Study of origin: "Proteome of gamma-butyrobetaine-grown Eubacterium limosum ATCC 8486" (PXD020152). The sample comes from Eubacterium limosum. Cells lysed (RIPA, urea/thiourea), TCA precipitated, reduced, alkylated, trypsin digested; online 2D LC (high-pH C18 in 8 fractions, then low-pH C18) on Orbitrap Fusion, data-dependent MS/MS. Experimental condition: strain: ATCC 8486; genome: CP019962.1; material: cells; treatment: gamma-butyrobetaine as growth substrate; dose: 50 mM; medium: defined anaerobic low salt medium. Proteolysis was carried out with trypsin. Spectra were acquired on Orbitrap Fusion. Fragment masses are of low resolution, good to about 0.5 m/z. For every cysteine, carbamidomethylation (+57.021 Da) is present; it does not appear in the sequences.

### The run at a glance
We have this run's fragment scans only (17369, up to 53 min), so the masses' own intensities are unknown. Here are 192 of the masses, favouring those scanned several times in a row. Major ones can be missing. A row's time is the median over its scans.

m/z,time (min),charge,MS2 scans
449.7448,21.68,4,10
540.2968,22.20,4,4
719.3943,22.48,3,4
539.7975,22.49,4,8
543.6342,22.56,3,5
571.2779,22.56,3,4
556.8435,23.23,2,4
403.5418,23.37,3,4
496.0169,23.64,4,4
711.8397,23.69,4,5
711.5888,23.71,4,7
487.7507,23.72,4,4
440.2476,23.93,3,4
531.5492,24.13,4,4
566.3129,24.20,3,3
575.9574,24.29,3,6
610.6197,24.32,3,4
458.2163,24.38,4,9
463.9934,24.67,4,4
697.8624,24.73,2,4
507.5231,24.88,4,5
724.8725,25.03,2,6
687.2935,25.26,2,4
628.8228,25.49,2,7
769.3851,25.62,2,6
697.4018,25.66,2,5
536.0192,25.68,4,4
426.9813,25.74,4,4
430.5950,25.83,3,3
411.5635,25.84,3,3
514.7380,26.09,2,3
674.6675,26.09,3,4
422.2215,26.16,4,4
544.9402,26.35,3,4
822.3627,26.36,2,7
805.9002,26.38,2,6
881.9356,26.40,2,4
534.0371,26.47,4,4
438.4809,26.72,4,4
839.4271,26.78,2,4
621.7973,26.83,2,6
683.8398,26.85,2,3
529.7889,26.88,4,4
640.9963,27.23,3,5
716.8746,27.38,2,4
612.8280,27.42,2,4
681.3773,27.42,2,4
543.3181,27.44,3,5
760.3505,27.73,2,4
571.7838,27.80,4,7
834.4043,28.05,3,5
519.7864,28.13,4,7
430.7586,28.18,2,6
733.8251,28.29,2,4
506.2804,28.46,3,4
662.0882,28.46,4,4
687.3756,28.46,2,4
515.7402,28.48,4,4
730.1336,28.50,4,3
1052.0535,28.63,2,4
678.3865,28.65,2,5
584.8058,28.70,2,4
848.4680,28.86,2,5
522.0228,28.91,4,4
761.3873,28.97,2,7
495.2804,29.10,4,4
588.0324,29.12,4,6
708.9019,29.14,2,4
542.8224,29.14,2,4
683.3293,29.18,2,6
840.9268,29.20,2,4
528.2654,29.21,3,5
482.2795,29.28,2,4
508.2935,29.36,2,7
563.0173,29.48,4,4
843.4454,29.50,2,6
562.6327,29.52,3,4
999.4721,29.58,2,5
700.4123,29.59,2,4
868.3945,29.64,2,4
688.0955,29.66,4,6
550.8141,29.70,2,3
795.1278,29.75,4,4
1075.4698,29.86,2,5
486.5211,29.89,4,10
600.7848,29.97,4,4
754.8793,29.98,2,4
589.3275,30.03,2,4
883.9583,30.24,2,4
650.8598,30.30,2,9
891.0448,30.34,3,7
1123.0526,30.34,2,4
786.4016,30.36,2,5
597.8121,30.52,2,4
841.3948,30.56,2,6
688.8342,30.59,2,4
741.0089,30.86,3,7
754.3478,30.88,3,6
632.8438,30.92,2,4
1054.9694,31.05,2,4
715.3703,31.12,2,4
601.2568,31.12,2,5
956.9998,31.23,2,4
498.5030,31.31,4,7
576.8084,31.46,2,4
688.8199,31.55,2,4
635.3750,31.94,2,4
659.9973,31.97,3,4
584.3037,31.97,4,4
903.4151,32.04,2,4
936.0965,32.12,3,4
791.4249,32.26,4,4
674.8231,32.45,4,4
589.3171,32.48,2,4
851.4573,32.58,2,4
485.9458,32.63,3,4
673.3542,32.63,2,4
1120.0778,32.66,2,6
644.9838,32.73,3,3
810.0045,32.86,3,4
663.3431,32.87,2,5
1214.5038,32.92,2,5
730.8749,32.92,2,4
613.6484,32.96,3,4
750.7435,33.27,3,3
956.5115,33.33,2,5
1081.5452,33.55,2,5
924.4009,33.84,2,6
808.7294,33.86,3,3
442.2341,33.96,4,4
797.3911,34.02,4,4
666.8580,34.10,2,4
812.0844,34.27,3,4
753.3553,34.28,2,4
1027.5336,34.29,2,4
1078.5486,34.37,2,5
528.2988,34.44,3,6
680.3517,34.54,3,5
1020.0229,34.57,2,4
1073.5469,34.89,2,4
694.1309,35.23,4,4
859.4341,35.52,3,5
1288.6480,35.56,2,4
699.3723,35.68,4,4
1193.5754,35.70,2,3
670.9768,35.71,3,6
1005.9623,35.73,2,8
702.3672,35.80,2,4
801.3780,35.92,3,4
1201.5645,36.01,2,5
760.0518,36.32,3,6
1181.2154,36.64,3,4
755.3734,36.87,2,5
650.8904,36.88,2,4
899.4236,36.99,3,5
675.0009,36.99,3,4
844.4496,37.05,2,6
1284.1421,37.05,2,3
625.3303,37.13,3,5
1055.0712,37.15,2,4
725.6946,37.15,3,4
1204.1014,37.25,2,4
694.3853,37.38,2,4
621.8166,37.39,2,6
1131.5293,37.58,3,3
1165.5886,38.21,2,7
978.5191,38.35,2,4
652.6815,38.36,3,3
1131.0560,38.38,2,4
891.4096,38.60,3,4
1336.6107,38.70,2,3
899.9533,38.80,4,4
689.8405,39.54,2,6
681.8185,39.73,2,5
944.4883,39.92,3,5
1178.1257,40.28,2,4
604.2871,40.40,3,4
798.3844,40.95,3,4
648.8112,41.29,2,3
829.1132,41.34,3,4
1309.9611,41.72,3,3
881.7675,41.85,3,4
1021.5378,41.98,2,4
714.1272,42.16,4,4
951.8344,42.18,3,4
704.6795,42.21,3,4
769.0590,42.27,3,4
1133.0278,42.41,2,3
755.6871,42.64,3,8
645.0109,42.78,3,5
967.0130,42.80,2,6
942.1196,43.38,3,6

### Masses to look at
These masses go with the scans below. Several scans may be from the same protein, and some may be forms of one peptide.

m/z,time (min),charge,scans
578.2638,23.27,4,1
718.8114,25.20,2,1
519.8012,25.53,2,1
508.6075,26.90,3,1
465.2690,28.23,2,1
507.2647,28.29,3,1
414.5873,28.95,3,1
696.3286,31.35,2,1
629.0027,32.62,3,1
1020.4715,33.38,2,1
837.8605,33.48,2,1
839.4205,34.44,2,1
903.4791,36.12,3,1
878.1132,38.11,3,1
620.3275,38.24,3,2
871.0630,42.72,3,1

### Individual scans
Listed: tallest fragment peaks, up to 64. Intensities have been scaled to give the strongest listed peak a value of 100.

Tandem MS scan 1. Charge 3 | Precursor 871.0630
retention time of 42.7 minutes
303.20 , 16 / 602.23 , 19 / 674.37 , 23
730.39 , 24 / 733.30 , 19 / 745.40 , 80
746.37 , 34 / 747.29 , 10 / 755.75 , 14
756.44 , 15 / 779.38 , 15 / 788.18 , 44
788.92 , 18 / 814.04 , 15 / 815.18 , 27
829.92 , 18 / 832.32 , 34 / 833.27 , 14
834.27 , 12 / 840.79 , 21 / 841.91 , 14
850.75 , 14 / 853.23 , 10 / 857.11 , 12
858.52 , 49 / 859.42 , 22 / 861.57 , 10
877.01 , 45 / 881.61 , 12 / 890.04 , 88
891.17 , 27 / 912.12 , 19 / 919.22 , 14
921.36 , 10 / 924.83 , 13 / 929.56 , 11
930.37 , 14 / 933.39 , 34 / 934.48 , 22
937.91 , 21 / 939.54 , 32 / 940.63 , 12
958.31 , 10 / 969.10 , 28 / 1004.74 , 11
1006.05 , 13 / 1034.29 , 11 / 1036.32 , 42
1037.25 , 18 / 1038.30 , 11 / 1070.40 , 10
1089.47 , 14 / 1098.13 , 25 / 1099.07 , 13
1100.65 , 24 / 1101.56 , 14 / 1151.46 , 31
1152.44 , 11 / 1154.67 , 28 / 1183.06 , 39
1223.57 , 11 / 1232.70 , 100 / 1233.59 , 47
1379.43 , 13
Labelled peaks: nothing assigned
Candidates, best first: no confident match

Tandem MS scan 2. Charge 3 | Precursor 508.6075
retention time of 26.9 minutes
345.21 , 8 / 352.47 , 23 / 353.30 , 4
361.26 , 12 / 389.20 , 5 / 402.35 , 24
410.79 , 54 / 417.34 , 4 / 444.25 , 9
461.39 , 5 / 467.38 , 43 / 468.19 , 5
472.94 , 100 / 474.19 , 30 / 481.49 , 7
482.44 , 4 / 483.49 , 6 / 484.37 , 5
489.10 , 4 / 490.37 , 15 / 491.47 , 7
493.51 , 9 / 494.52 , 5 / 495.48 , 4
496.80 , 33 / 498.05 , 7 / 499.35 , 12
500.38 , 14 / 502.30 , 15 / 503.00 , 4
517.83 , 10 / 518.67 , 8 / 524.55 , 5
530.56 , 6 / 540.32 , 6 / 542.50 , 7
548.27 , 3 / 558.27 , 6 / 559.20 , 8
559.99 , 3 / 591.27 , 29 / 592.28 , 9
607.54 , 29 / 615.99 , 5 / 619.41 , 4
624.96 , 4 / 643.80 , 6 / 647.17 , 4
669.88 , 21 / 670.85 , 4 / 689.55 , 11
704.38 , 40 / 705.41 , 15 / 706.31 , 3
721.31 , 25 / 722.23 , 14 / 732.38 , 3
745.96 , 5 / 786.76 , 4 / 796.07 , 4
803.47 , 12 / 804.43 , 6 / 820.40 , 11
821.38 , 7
Labelled peaks: y3 +LEK 389.20, y4 +T 490.37, y5 +T 591.27, y6 +I 704.38, y7 +V 803.47, y7++ 402.35, b5 558.27, b6 +Y 721.31, b6++ 361.26, b7 +V 820.40, b7++ 410.79, b8++ +I 467.38, b9++ +T 517.83, b12++ +TLE 689.55, y4 isotope 491.47, y5 isotope 592.28, y6 isotope 705.41, b6 isotope 722.23, y7 isotope 804.43, b7 isotope 821.38
Candidates, best first:
#1 RANESYVITTLEK	99%

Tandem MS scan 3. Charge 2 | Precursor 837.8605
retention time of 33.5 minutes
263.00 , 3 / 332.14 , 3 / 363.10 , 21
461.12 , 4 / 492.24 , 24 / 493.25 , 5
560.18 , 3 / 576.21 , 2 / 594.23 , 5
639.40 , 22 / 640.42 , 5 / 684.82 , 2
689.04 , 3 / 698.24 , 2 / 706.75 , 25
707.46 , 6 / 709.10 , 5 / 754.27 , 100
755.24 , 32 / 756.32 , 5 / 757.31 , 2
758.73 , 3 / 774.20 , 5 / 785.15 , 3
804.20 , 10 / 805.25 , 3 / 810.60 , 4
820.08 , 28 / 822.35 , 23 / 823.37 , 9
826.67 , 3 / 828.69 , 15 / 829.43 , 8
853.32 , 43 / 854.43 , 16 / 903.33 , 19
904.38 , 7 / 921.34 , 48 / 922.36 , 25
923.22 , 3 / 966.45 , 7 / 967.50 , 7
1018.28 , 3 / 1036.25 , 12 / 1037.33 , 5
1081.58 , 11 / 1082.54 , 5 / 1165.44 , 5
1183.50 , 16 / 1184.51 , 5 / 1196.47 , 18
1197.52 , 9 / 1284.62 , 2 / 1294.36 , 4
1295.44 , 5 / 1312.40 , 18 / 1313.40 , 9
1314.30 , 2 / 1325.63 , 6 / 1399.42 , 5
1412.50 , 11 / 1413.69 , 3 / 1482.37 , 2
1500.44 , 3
Labelled peaks: y3 +STR 363.10, y4 +E 492.24, y5 +F 639.40, y6 +D 754.27, y7 +V 853.32, y8 +L 966.45, y9 +D 1081.58, y10 +D 1196.47, y11 +E 1325.63, y12 +S 1412.50, y12++ 706.75, b2 +DF 263.00, b5 +SED 594.23, b6 +D 709.10, b7 +L 822.35, b8 +V 921.34, b9 +D 1036.25, b10 +F 1183.50, b11 +E 1312.40, b12 +S 1399.42, b13 +T 1500.44, b3-H2O 332.14, b4-H2O 461.12, b5-H2O 576.21, b7-H2O 804.20, b8-H2O 903.33, b9-H2O 1018.28, b10-H2O 1165.44, b11-H2O 1294.36, precursor-H2O++ 828.69, y4 isotope 493.25, y5 isotope 640.42, y6 isotope 755.24, b7-H2O isotope 805.25, b7 isotope 823.37, y7 isotope 854.43, b8-H2O isotope 904.38, b8 isotope 922.36, b9 isotope 1037.33, y9 isotope 1082.54, b10 isotope 1184.51, y10 isotope 1197.52, b11 isotope 1313.40, y12 isotope 1413.69
Candidates, best first:
#1 DFSEDDLVDFESTR	99%

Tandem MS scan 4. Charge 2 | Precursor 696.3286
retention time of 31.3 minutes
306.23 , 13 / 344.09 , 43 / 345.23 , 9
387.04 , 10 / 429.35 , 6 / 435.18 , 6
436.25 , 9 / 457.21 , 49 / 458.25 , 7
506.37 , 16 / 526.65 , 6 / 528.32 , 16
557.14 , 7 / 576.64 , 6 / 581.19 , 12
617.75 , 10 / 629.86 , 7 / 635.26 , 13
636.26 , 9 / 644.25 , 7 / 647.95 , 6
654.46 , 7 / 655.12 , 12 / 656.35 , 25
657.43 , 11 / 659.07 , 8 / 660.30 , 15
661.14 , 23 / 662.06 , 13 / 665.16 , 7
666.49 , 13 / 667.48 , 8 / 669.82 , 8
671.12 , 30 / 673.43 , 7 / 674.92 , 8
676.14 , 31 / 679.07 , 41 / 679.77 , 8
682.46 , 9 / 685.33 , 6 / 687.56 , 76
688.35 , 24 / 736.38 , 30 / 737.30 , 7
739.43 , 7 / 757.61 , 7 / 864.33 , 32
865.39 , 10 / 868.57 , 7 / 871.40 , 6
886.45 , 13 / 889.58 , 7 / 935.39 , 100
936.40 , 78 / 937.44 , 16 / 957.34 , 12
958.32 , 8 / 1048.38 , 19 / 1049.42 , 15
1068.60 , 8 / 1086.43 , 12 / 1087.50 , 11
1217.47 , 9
Labelled peaks: y2 +MR 306.23, y3 +E 435.18, y4 +A 506.37, y5 +E 635.26, y6 +T 736.38, y7 +Q 864.33, y8 +A 935.39, y9 +I 1048.38, b3 +DDL 344.09, b4 +I 457.21, b5 +A 528.32, b6 +Q 656.35, b8 +TE 886.45, b9 +A 957.34, b10 +E 1086.43, b11 +M 1217.47, y11-H2O++ 629.86, b7-H2O 739.43, b10-H2O 1068.60, a4 429.35, precursor-H2O++ 687.56, b4 isotope 458.25, b6 isotope 657.43, y6 isotope 737.30, y7 isotope 865.39, b9 isotope 958.32, y9 isotope 1049.42
Candidates, best first:
#1 DDLIAQTEAEMR	99%

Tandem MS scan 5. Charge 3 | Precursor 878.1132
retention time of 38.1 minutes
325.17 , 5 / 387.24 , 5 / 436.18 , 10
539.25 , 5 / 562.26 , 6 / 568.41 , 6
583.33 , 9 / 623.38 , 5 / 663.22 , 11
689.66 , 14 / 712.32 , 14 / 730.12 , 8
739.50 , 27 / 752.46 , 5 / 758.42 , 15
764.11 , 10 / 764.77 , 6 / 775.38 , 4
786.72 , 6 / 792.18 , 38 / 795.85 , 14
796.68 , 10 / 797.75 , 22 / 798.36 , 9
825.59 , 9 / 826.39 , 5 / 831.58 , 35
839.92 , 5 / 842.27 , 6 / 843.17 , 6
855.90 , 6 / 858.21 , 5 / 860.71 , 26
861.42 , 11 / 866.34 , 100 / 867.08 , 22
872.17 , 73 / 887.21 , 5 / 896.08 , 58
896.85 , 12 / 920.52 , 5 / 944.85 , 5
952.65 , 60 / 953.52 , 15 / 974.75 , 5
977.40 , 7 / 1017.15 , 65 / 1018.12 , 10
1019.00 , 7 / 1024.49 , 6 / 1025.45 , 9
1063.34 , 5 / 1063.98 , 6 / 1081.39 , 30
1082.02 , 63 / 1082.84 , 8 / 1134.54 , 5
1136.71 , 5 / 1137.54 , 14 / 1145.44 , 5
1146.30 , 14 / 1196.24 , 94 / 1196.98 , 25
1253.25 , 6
Labelled peaks: y6 562.26, y7 +T 663.22, y8 +E 792.18, y9 +K 920.52, y11 +TI 1134.54, y13++ +DE 689.66, y14++ +V 739.50, y15++ +I 795.85, y16++ +A 831.58, y17++ +E 896.08, y18++ +I 952.65, y19++ +E 1017.15, y20++ +E 1082.02, y21++ +Q 1145.44, y21+++ 764.11, y22++ +T 1196.24, y22+++ 797.75, b7 842.27, y8-NH3 775.38, y12-H2O++ 623.38, y21-H2O++ 1136.71, b3-H2O 325.17, b5-NH3 583.33, b6-NH3 712.32, b9-H2O 1024.49, b9-NH3 1025.45, b10-H2O 1137.54, precursor-H2O+++ 872.17
Candidates, best first:
#1 QLTQEEIEAIVDETIKETGAESAK	99%

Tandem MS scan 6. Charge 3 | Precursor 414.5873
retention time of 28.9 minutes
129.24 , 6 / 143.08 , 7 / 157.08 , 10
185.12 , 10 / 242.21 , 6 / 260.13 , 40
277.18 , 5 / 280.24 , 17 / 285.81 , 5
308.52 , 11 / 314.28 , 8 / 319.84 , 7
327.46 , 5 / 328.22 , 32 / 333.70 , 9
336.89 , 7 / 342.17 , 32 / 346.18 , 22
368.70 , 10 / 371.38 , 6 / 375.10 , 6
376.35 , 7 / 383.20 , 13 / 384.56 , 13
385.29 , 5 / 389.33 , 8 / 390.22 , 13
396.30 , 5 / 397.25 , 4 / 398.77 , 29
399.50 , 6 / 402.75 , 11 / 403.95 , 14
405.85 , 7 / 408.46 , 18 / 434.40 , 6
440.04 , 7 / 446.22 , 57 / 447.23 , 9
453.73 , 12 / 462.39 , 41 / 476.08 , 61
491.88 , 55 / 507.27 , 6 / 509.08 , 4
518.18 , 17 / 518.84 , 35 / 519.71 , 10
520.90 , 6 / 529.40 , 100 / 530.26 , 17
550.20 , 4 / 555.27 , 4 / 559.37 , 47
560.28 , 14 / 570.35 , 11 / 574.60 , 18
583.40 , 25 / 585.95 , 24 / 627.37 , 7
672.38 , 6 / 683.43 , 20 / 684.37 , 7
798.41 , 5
Labelled peaks: y2 +LK 260.13, y3 +D 375.10, y4 +A 446.22, y5 +L 559.37, y5++ 280.24, y6 +L 672.38, y6++ 336.89, y9++ +KEQ 529.40, y10++ +L 585.95, b2 +AL 185.12, b5 +KEQ 570.35, b5++ 285.81, b6 +L 683.43, b6++ 342.17, b7++ +L 398.77, b8++ +A 434.40, b9++ +D 491.88, y2-H2O 242.21, a2 or b3++ 157.08, y4 isotope 447.23, y5 isotope 560.28, b6 isotope 684.37
Candidates, best first:
#1 ALKEQLLADLK	99%

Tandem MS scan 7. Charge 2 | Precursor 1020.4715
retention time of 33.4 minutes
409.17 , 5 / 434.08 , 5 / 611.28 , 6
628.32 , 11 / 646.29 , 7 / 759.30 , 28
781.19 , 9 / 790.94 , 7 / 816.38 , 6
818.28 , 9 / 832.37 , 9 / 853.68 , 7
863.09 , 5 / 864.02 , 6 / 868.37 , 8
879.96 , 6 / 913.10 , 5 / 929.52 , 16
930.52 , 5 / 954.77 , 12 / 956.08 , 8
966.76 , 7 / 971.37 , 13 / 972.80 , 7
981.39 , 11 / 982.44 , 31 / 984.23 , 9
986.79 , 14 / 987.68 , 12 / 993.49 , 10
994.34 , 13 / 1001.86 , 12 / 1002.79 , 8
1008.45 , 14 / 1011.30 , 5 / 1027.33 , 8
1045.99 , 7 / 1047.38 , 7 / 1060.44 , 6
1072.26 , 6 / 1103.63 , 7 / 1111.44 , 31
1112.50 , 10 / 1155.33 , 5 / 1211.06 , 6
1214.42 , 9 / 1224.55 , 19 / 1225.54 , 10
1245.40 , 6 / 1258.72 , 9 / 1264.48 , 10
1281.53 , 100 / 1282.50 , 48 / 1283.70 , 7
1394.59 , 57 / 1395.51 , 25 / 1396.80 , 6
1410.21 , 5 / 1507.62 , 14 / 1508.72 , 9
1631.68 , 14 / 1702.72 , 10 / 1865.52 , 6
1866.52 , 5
Labelled peaks: y3 +AYR 409.17, y7 781.19, y8 +S 868.37, y9 +N 982.44, y10 +E 1111.44, y11 +L 1224.55, y12 +G 1281.53, y13 +I 1394.59, y14 +I 1507.62, b6 646.29, b7 +I 759.30, b8 +G 816.38, b9 +L 929.52, b16 1631.68, b17 +A 1702.72, y12-NH3 1264.48, b6-H2O 628.32, b9 isotope 930.52, y10 isotope 1112.50, y11 isotope 1225.54, y12 isotope 1282.50, y13 isotope 1395.51, y14 isotope 1508.72
Candidates, best first:
#1 GCDSLIIGLENSDDAAAYR	99%

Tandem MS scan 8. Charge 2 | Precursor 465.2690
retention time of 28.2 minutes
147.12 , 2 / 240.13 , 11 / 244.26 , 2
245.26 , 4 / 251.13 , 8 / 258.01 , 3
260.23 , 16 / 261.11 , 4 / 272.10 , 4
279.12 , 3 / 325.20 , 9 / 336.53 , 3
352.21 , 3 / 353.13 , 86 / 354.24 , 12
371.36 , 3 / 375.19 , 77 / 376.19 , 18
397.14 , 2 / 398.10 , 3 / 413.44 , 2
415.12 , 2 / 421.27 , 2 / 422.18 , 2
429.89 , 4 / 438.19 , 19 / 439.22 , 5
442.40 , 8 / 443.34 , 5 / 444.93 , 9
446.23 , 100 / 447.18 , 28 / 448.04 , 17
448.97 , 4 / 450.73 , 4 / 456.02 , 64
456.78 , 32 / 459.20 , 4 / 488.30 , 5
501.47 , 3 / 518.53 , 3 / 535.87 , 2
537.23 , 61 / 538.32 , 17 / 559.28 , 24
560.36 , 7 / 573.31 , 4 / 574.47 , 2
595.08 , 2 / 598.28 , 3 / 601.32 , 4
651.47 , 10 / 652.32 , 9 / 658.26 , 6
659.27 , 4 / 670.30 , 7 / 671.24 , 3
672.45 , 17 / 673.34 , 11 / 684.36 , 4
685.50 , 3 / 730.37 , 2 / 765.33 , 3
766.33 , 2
Compared with scan 6, the neutral mass is about 312.22 Da lighter. Recurring here: that scan's y2, y3, y4, y5 and y6. Shifted by that mass: that scan's b5 to 258.01 (b2 here).
Labelled peaks: y1 +K 147.12, y2 +L 260.23, y3 +D 375.19, y4 +A 446.23, y5 +L 559.28, y6 +L 672.45, b2 +EQ 258.01, b6 670.30, b2-H2O 240.13, b3-H2O 353.13, b5-H2O 537.23, b7-H2O 765.33, precursor-H2O++ 456.02, b3-H2O isotope 354.24, y3 isotope 376.19, y4 isotope 447.18, b5-H2O isotope 538.32, y5 isotope 560.36, b6 isotope 671.24
Candidates, best first:
#1 EQLLADLK	99%

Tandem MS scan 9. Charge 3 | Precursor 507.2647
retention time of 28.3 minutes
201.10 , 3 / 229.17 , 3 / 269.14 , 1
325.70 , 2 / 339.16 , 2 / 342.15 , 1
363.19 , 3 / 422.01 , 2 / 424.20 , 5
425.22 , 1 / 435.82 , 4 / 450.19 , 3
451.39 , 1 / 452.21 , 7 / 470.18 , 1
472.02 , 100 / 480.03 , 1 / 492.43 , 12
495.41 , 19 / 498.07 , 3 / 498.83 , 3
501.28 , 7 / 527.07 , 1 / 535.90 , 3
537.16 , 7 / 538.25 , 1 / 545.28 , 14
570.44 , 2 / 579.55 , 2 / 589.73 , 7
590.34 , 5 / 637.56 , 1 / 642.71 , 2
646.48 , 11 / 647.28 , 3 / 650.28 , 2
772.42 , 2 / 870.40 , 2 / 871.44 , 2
Labelled peaks: y3 +GMR 363.19, y4 +S 450.19, y5 +S 537.16, y6++ +L 325.70, y11++ 589.73, y12++ +I 646.48, b2 +DL 229.17, b8++ 435.82, b9++ +L 492.43, b10++ +S 535.90, b11-H2O++ 570.44, a2 201.10, precursor-H2O+++ 501.28, y4 isotope 451.39, y5 isotope 538.25
Candidates, best first:
#1 DLIGDKEVLSSGMR	99%

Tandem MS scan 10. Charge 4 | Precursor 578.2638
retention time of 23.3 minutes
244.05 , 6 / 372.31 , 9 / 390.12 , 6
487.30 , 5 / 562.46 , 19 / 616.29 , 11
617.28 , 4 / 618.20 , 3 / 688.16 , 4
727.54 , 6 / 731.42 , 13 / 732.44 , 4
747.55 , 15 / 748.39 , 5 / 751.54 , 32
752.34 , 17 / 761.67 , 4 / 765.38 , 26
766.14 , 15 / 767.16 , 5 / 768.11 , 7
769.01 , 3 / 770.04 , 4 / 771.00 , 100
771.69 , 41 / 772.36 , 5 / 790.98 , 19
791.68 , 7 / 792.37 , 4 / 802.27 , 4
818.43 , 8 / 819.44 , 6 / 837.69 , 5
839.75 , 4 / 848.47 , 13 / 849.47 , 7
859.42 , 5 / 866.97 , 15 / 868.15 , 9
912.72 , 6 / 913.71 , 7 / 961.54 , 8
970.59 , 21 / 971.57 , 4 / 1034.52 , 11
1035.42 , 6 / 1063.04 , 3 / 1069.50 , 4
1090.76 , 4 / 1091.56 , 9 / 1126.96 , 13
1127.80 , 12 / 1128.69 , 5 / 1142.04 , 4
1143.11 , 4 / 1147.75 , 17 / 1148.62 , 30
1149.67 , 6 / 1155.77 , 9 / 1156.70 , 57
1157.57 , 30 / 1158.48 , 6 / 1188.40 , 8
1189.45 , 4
Labelled peaks: y19++ 1069.50, b8 818.43, b10 +TD 1034.52, b16++ 839.75, b10 isotope 1035.42
Candidates, best first:
#1 DGSIDICGTDHAPHSDEDKLK	90%

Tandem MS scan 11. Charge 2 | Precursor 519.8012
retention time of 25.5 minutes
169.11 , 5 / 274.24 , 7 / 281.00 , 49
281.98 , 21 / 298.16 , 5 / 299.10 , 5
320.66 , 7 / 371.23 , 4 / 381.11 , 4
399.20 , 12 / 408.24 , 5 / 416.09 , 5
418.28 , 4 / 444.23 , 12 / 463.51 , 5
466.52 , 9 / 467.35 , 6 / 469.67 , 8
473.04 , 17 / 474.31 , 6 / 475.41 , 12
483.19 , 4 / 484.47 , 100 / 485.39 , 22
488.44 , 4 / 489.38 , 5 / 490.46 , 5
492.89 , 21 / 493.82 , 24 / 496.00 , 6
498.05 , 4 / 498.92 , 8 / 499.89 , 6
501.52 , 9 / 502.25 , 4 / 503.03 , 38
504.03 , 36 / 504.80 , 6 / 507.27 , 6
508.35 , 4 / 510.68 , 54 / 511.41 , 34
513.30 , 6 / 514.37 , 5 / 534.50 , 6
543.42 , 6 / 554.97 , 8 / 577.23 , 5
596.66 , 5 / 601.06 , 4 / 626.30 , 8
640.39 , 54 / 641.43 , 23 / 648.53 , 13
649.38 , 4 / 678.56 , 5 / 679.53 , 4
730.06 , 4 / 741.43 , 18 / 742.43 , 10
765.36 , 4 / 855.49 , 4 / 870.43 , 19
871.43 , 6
Labelled peaks: y2 +VR 274.24, y4 +GI 444.23, y5 +V 543.42, y6 +P 640.39, y6++ 320.66, y7 +T 741.43, y8 +E 870.43, y9++ +P 484.47, b2 +AP 169.11, b3 +E 298.16, b4 +T 399.20, b8 765.36, y9-H2O++ 475.41, b4-H2O 381.11, b6-H2O 577.23, precursor-H2O++ 510.68, y6 isotope 641.43, y7 isotope 742.43, y8 isotope 871.43
Candidates, best first:
#1 APETPVGIVR	99%

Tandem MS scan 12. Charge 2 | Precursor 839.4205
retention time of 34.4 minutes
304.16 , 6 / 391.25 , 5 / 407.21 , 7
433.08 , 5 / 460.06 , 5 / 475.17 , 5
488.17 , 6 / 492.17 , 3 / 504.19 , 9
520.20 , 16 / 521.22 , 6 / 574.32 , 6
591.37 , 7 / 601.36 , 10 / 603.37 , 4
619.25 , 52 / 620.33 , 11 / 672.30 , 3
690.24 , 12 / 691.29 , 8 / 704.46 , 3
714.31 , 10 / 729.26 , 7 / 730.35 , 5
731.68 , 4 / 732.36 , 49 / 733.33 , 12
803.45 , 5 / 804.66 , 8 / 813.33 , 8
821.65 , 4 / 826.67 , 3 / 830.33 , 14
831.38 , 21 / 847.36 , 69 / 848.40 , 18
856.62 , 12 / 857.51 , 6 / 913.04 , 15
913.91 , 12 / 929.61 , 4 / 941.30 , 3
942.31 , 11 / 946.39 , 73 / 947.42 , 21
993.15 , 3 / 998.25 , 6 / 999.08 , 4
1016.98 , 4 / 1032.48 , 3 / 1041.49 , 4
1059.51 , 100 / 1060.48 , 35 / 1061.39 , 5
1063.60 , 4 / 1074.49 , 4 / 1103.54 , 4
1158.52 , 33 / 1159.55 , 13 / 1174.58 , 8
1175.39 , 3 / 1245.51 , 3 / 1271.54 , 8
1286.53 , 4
Labelled peaks: y2 +ER 304.16, y3 +E 433.08, y4 +A 504.19, y7 +DLD 847.36, y8 +V 946.39, y9 +L 1059.51, y10 +V 1158.52, y11 +L 1271.54, b4 407.21, b5 +L 520.20, b8 +VLV 831.38, b11 +DLD 1174.58, b12 +A 1245.51, b8-H2O 813.33, a5 492.17, a6 591.37, a8 803.45, b6-H2O or y5-H2O 601.36, y5 or b6 619.25, b7-H2O or y6-H2O 714.31, b7 or y6 732.36, b5 isotope 521.22, y7 isotope 848.40, y8 isotope 947.42, y9 isotope 1060.48, y10 isotope 1159.55, b11 isotope 1175.39
Candidates, best first:
#1 YAGDLVLVDLDAEER	99%

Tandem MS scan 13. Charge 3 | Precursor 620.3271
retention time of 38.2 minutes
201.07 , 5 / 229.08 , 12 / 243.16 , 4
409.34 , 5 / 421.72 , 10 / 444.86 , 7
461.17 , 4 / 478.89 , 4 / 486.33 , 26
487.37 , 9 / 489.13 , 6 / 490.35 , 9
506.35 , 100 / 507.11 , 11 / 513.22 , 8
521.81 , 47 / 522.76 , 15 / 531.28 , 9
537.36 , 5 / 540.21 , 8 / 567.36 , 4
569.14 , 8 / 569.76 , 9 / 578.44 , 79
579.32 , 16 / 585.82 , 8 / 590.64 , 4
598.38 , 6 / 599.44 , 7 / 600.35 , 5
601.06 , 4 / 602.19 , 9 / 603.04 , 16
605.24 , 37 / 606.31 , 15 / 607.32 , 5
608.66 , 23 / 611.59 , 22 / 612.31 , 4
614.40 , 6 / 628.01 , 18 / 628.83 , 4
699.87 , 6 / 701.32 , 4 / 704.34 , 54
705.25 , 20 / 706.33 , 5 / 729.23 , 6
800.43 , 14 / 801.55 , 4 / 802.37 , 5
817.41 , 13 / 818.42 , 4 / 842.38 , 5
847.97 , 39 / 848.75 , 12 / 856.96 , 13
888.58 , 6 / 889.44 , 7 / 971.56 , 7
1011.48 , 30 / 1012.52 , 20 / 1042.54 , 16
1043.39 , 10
Relative to scan 5, this peptide measures about 773.36 Da lighter. Recurring here: that scan's b7. Shifted by that mass, divided by the ion's charge: that scan's y15++ to 409.34 (y7++ here), y16++ to 444.86 (y8++ here).
Labelled peaks: y4 490.35, y5 +D 605.24, y6 +V 704.34, y7 +I 817.41, y7++ 409.34, y8 +A 888.58, y8++ 444.86, b6 729.23, b7 +I 842.38, b7++ 421.72, b8 +E 971.56, b8++ 486.33, b9 +A 1042.54, b9++ 521.81, b10++ +I 578.44, b11++ +V 628.01, y2-NH3 243.16, b15-H2O++ 847.97, b15++ or y15-H2O++ 856.96, y5 isotope 606.31, y6 isotope 705.25, y7 isotope 818.42, b9 isotope 1043.39
Candidates, best first:
#1 QLTQEEIEAIVDETIK	99%

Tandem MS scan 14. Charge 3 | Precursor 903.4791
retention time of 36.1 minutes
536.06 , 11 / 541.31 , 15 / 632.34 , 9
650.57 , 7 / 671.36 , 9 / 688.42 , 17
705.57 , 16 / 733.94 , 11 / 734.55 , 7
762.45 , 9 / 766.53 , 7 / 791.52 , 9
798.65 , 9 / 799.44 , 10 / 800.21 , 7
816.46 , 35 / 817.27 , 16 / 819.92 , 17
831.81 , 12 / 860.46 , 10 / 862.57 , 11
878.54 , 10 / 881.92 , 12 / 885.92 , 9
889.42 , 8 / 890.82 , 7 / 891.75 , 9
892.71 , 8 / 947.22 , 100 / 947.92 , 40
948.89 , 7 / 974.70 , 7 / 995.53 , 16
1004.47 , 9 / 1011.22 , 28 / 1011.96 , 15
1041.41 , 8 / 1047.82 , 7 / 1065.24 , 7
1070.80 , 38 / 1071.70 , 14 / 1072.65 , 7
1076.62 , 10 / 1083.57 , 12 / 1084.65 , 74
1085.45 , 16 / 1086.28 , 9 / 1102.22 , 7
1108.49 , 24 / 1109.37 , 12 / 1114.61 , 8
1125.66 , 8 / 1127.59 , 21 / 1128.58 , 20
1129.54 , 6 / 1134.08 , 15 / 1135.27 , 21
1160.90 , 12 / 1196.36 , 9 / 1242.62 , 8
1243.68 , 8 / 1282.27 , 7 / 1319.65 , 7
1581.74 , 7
Labelled peaks: y6 632.34, y8 +VE 860.46, y10 +PI 1070.80, y10++ 536.06, y11 +G 1127.59, y15++ 705.57, y16++ +G 733.94, y17++ +E 798.65, y20++ +PAE 947.22, y21++ +Q 1011.22, y22++ +F 1084.65, y23++ +V 1134.08, b5 541.31, b6 +F 688.42, b7 +Q 816.46, b11 1242.62, b16 1581.74, b16++ 791.52, b17++ +G 819.92, b20++ +PIV 974.70, b24++ 1160.90, y19-H2O++ 889.42, b6-NH3 671.36, b7-NH3 799.44, b23-H2O++ 1102.22, b7 isotope 817.27, y10 isotope 1071.70, b11 isotope 1243.68
Candidates, best first:
#1 NTLLVFQPAEEGPGGAGPIVESGVLEK	90%

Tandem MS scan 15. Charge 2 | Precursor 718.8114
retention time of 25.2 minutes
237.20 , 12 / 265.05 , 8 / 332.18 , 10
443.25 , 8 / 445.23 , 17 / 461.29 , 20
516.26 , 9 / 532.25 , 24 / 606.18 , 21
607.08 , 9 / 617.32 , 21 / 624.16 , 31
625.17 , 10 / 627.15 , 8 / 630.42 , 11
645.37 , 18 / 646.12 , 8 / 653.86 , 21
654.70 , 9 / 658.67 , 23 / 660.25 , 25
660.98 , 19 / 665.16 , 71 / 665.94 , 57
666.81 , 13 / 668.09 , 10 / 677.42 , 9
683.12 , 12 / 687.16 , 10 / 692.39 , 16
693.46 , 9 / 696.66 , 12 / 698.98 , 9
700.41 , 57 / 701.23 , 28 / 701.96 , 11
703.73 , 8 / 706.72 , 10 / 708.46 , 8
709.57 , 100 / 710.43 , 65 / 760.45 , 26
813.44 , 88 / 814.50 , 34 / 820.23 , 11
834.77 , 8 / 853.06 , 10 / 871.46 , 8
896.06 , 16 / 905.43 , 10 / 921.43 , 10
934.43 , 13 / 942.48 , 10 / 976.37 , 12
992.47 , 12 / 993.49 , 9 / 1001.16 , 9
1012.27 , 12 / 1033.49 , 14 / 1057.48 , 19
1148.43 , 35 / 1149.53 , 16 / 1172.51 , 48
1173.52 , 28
Labelled peaks: y3 +QGK 332.18, y4 +E 461.29, y5 +A 532.25, y6 +L 645.37, y7 +D 760.45, y9 +CL 1033.49, y10 +D 1148.43, b7 905.43, b8 +A 976.37, y4-H2O 443.25, b5-NH3 660.25, precursor-H2O++ 709.57, y10 isotope 1149.53
Candidates, best first:
#1 CQDCLDLAEQGK	99%

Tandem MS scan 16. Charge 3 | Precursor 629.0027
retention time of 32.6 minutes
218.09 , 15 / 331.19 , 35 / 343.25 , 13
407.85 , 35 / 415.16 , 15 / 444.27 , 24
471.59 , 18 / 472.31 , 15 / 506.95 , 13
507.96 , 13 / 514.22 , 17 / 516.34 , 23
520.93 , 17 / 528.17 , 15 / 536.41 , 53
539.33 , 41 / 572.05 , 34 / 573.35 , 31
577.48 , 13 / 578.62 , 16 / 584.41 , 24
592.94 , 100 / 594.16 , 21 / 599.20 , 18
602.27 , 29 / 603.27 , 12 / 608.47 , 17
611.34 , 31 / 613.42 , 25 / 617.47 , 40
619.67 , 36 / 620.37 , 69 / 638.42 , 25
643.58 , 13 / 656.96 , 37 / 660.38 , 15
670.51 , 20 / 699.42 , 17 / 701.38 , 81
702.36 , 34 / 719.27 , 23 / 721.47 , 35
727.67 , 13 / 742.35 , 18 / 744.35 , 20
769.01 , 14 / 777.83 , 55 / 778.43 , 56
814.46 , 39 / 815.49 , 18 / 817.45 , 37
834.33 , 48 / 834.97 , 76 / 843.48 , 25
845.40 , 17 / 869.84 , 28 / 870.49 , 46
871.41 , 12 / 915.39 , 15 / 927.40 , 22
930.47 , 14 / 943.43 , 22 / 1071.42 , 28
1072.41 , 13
Labelled peaks: y2 +AK 218.09, y3 +I 331.19, y4 +I 444.27, y5 +E 573.35, y6 +Q 701.38, y7 +I 814.46, y7++ 407.85, y8 +E 943.43, b6 699.42, b10 1071.42, b10++ 536.41, b11++ +I 592.94, b12++ +Q 656.96, b13++ +E 721.47, b14++ +I 777.83, b15++ +I 834.33, b16++ +A 869.84, b14-H2O++ 769.01, y6 isotope 702.36, y7 isotope 815.49, b10 isotope 1072.41
Candidates, best first:
#1 DNKVELGDAEIQEIIAK	99%

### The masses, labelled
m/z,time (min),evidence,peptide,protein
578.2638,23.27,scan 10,DGSIDICGTDHAPHSDEDKLK,Dihydroorotase (A0ABT5UW21)
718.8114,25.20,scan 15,CQDCLDLAEQGK,cobJ
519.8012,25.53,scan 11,APETPVGIVR,cobJ
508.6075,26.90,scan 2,RANESYVITTLEK,cobJ
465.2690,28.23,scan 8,EQLLADLK,Aspartyl-tRNA amidotransferase (A0A0U3EDA4)
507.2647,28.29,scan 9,DLIGDKEVLSSGMR,cobJ
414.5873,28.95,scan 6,ALKEQLLADLK,Aspartyl-tRNA amidotransferase (A0A0U3EDA4)
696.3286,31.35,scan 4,DDLIAQTEAEMR,Aspartyl-tRNA amidotransferase (A0A0U3EDA4)
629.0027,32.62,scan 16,DNKVELGDAEIQEIIAK,Aspartyl-tRNA amidotransferase (A0A0U3EDA4)
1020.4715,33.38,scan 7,GCDSLIIGLENSDDAAAYR,selD
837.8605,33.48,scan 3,DFSEDDLVDFESTR,Dihydroorotase (A0ABT5UW21)
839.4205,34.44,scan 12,YAGDLVLVDLDAEER,Dihydroorotase (A0ABT5UW21)
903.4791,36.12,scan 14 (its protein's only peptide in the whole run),NTLLVFQPAEEGPGGAGPIVESGVLEK,Amidohydrolase (A0AAC9W3C4) (rests on one peptide)
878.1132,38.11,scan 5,QLTQEEIEAIVDETIKETGAESAK,Aspartyl-tRNA amidotransferase (A0A0U3EDA4)
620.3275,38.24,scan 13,QLTQEEIEAIVDETIK,Aspartyl-tRNA amidotransferase (A0A0U3EDA4)
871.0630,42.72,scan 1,no label,-

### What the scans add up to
- Scans 2, 9, 11 and 15: 4 peptides of Precorrin-3B C(17)-methyltransferase (cobJ, A0AAC9QUV4). These scans cover residues 44-57, 63-74, 185-194 and 198-210 of its 246 residues.
- Scans 3, 10 and 12: 3 peptides of Dihydroorotase (PTZ04_17430, A0ABT5UW21). These scans cover residues 131-144, 263-283 and 335-349 of its 390 residues.
- Scans 4, 5, 6, 8, 13 and 16: 6 peptides of Aspartyl-tRNA amidotransferase (B2M23_12265, A0A0U3EDA4). These scans cover residues 2-12, 39-55, 73-84 and 93-116 of its 147 residues.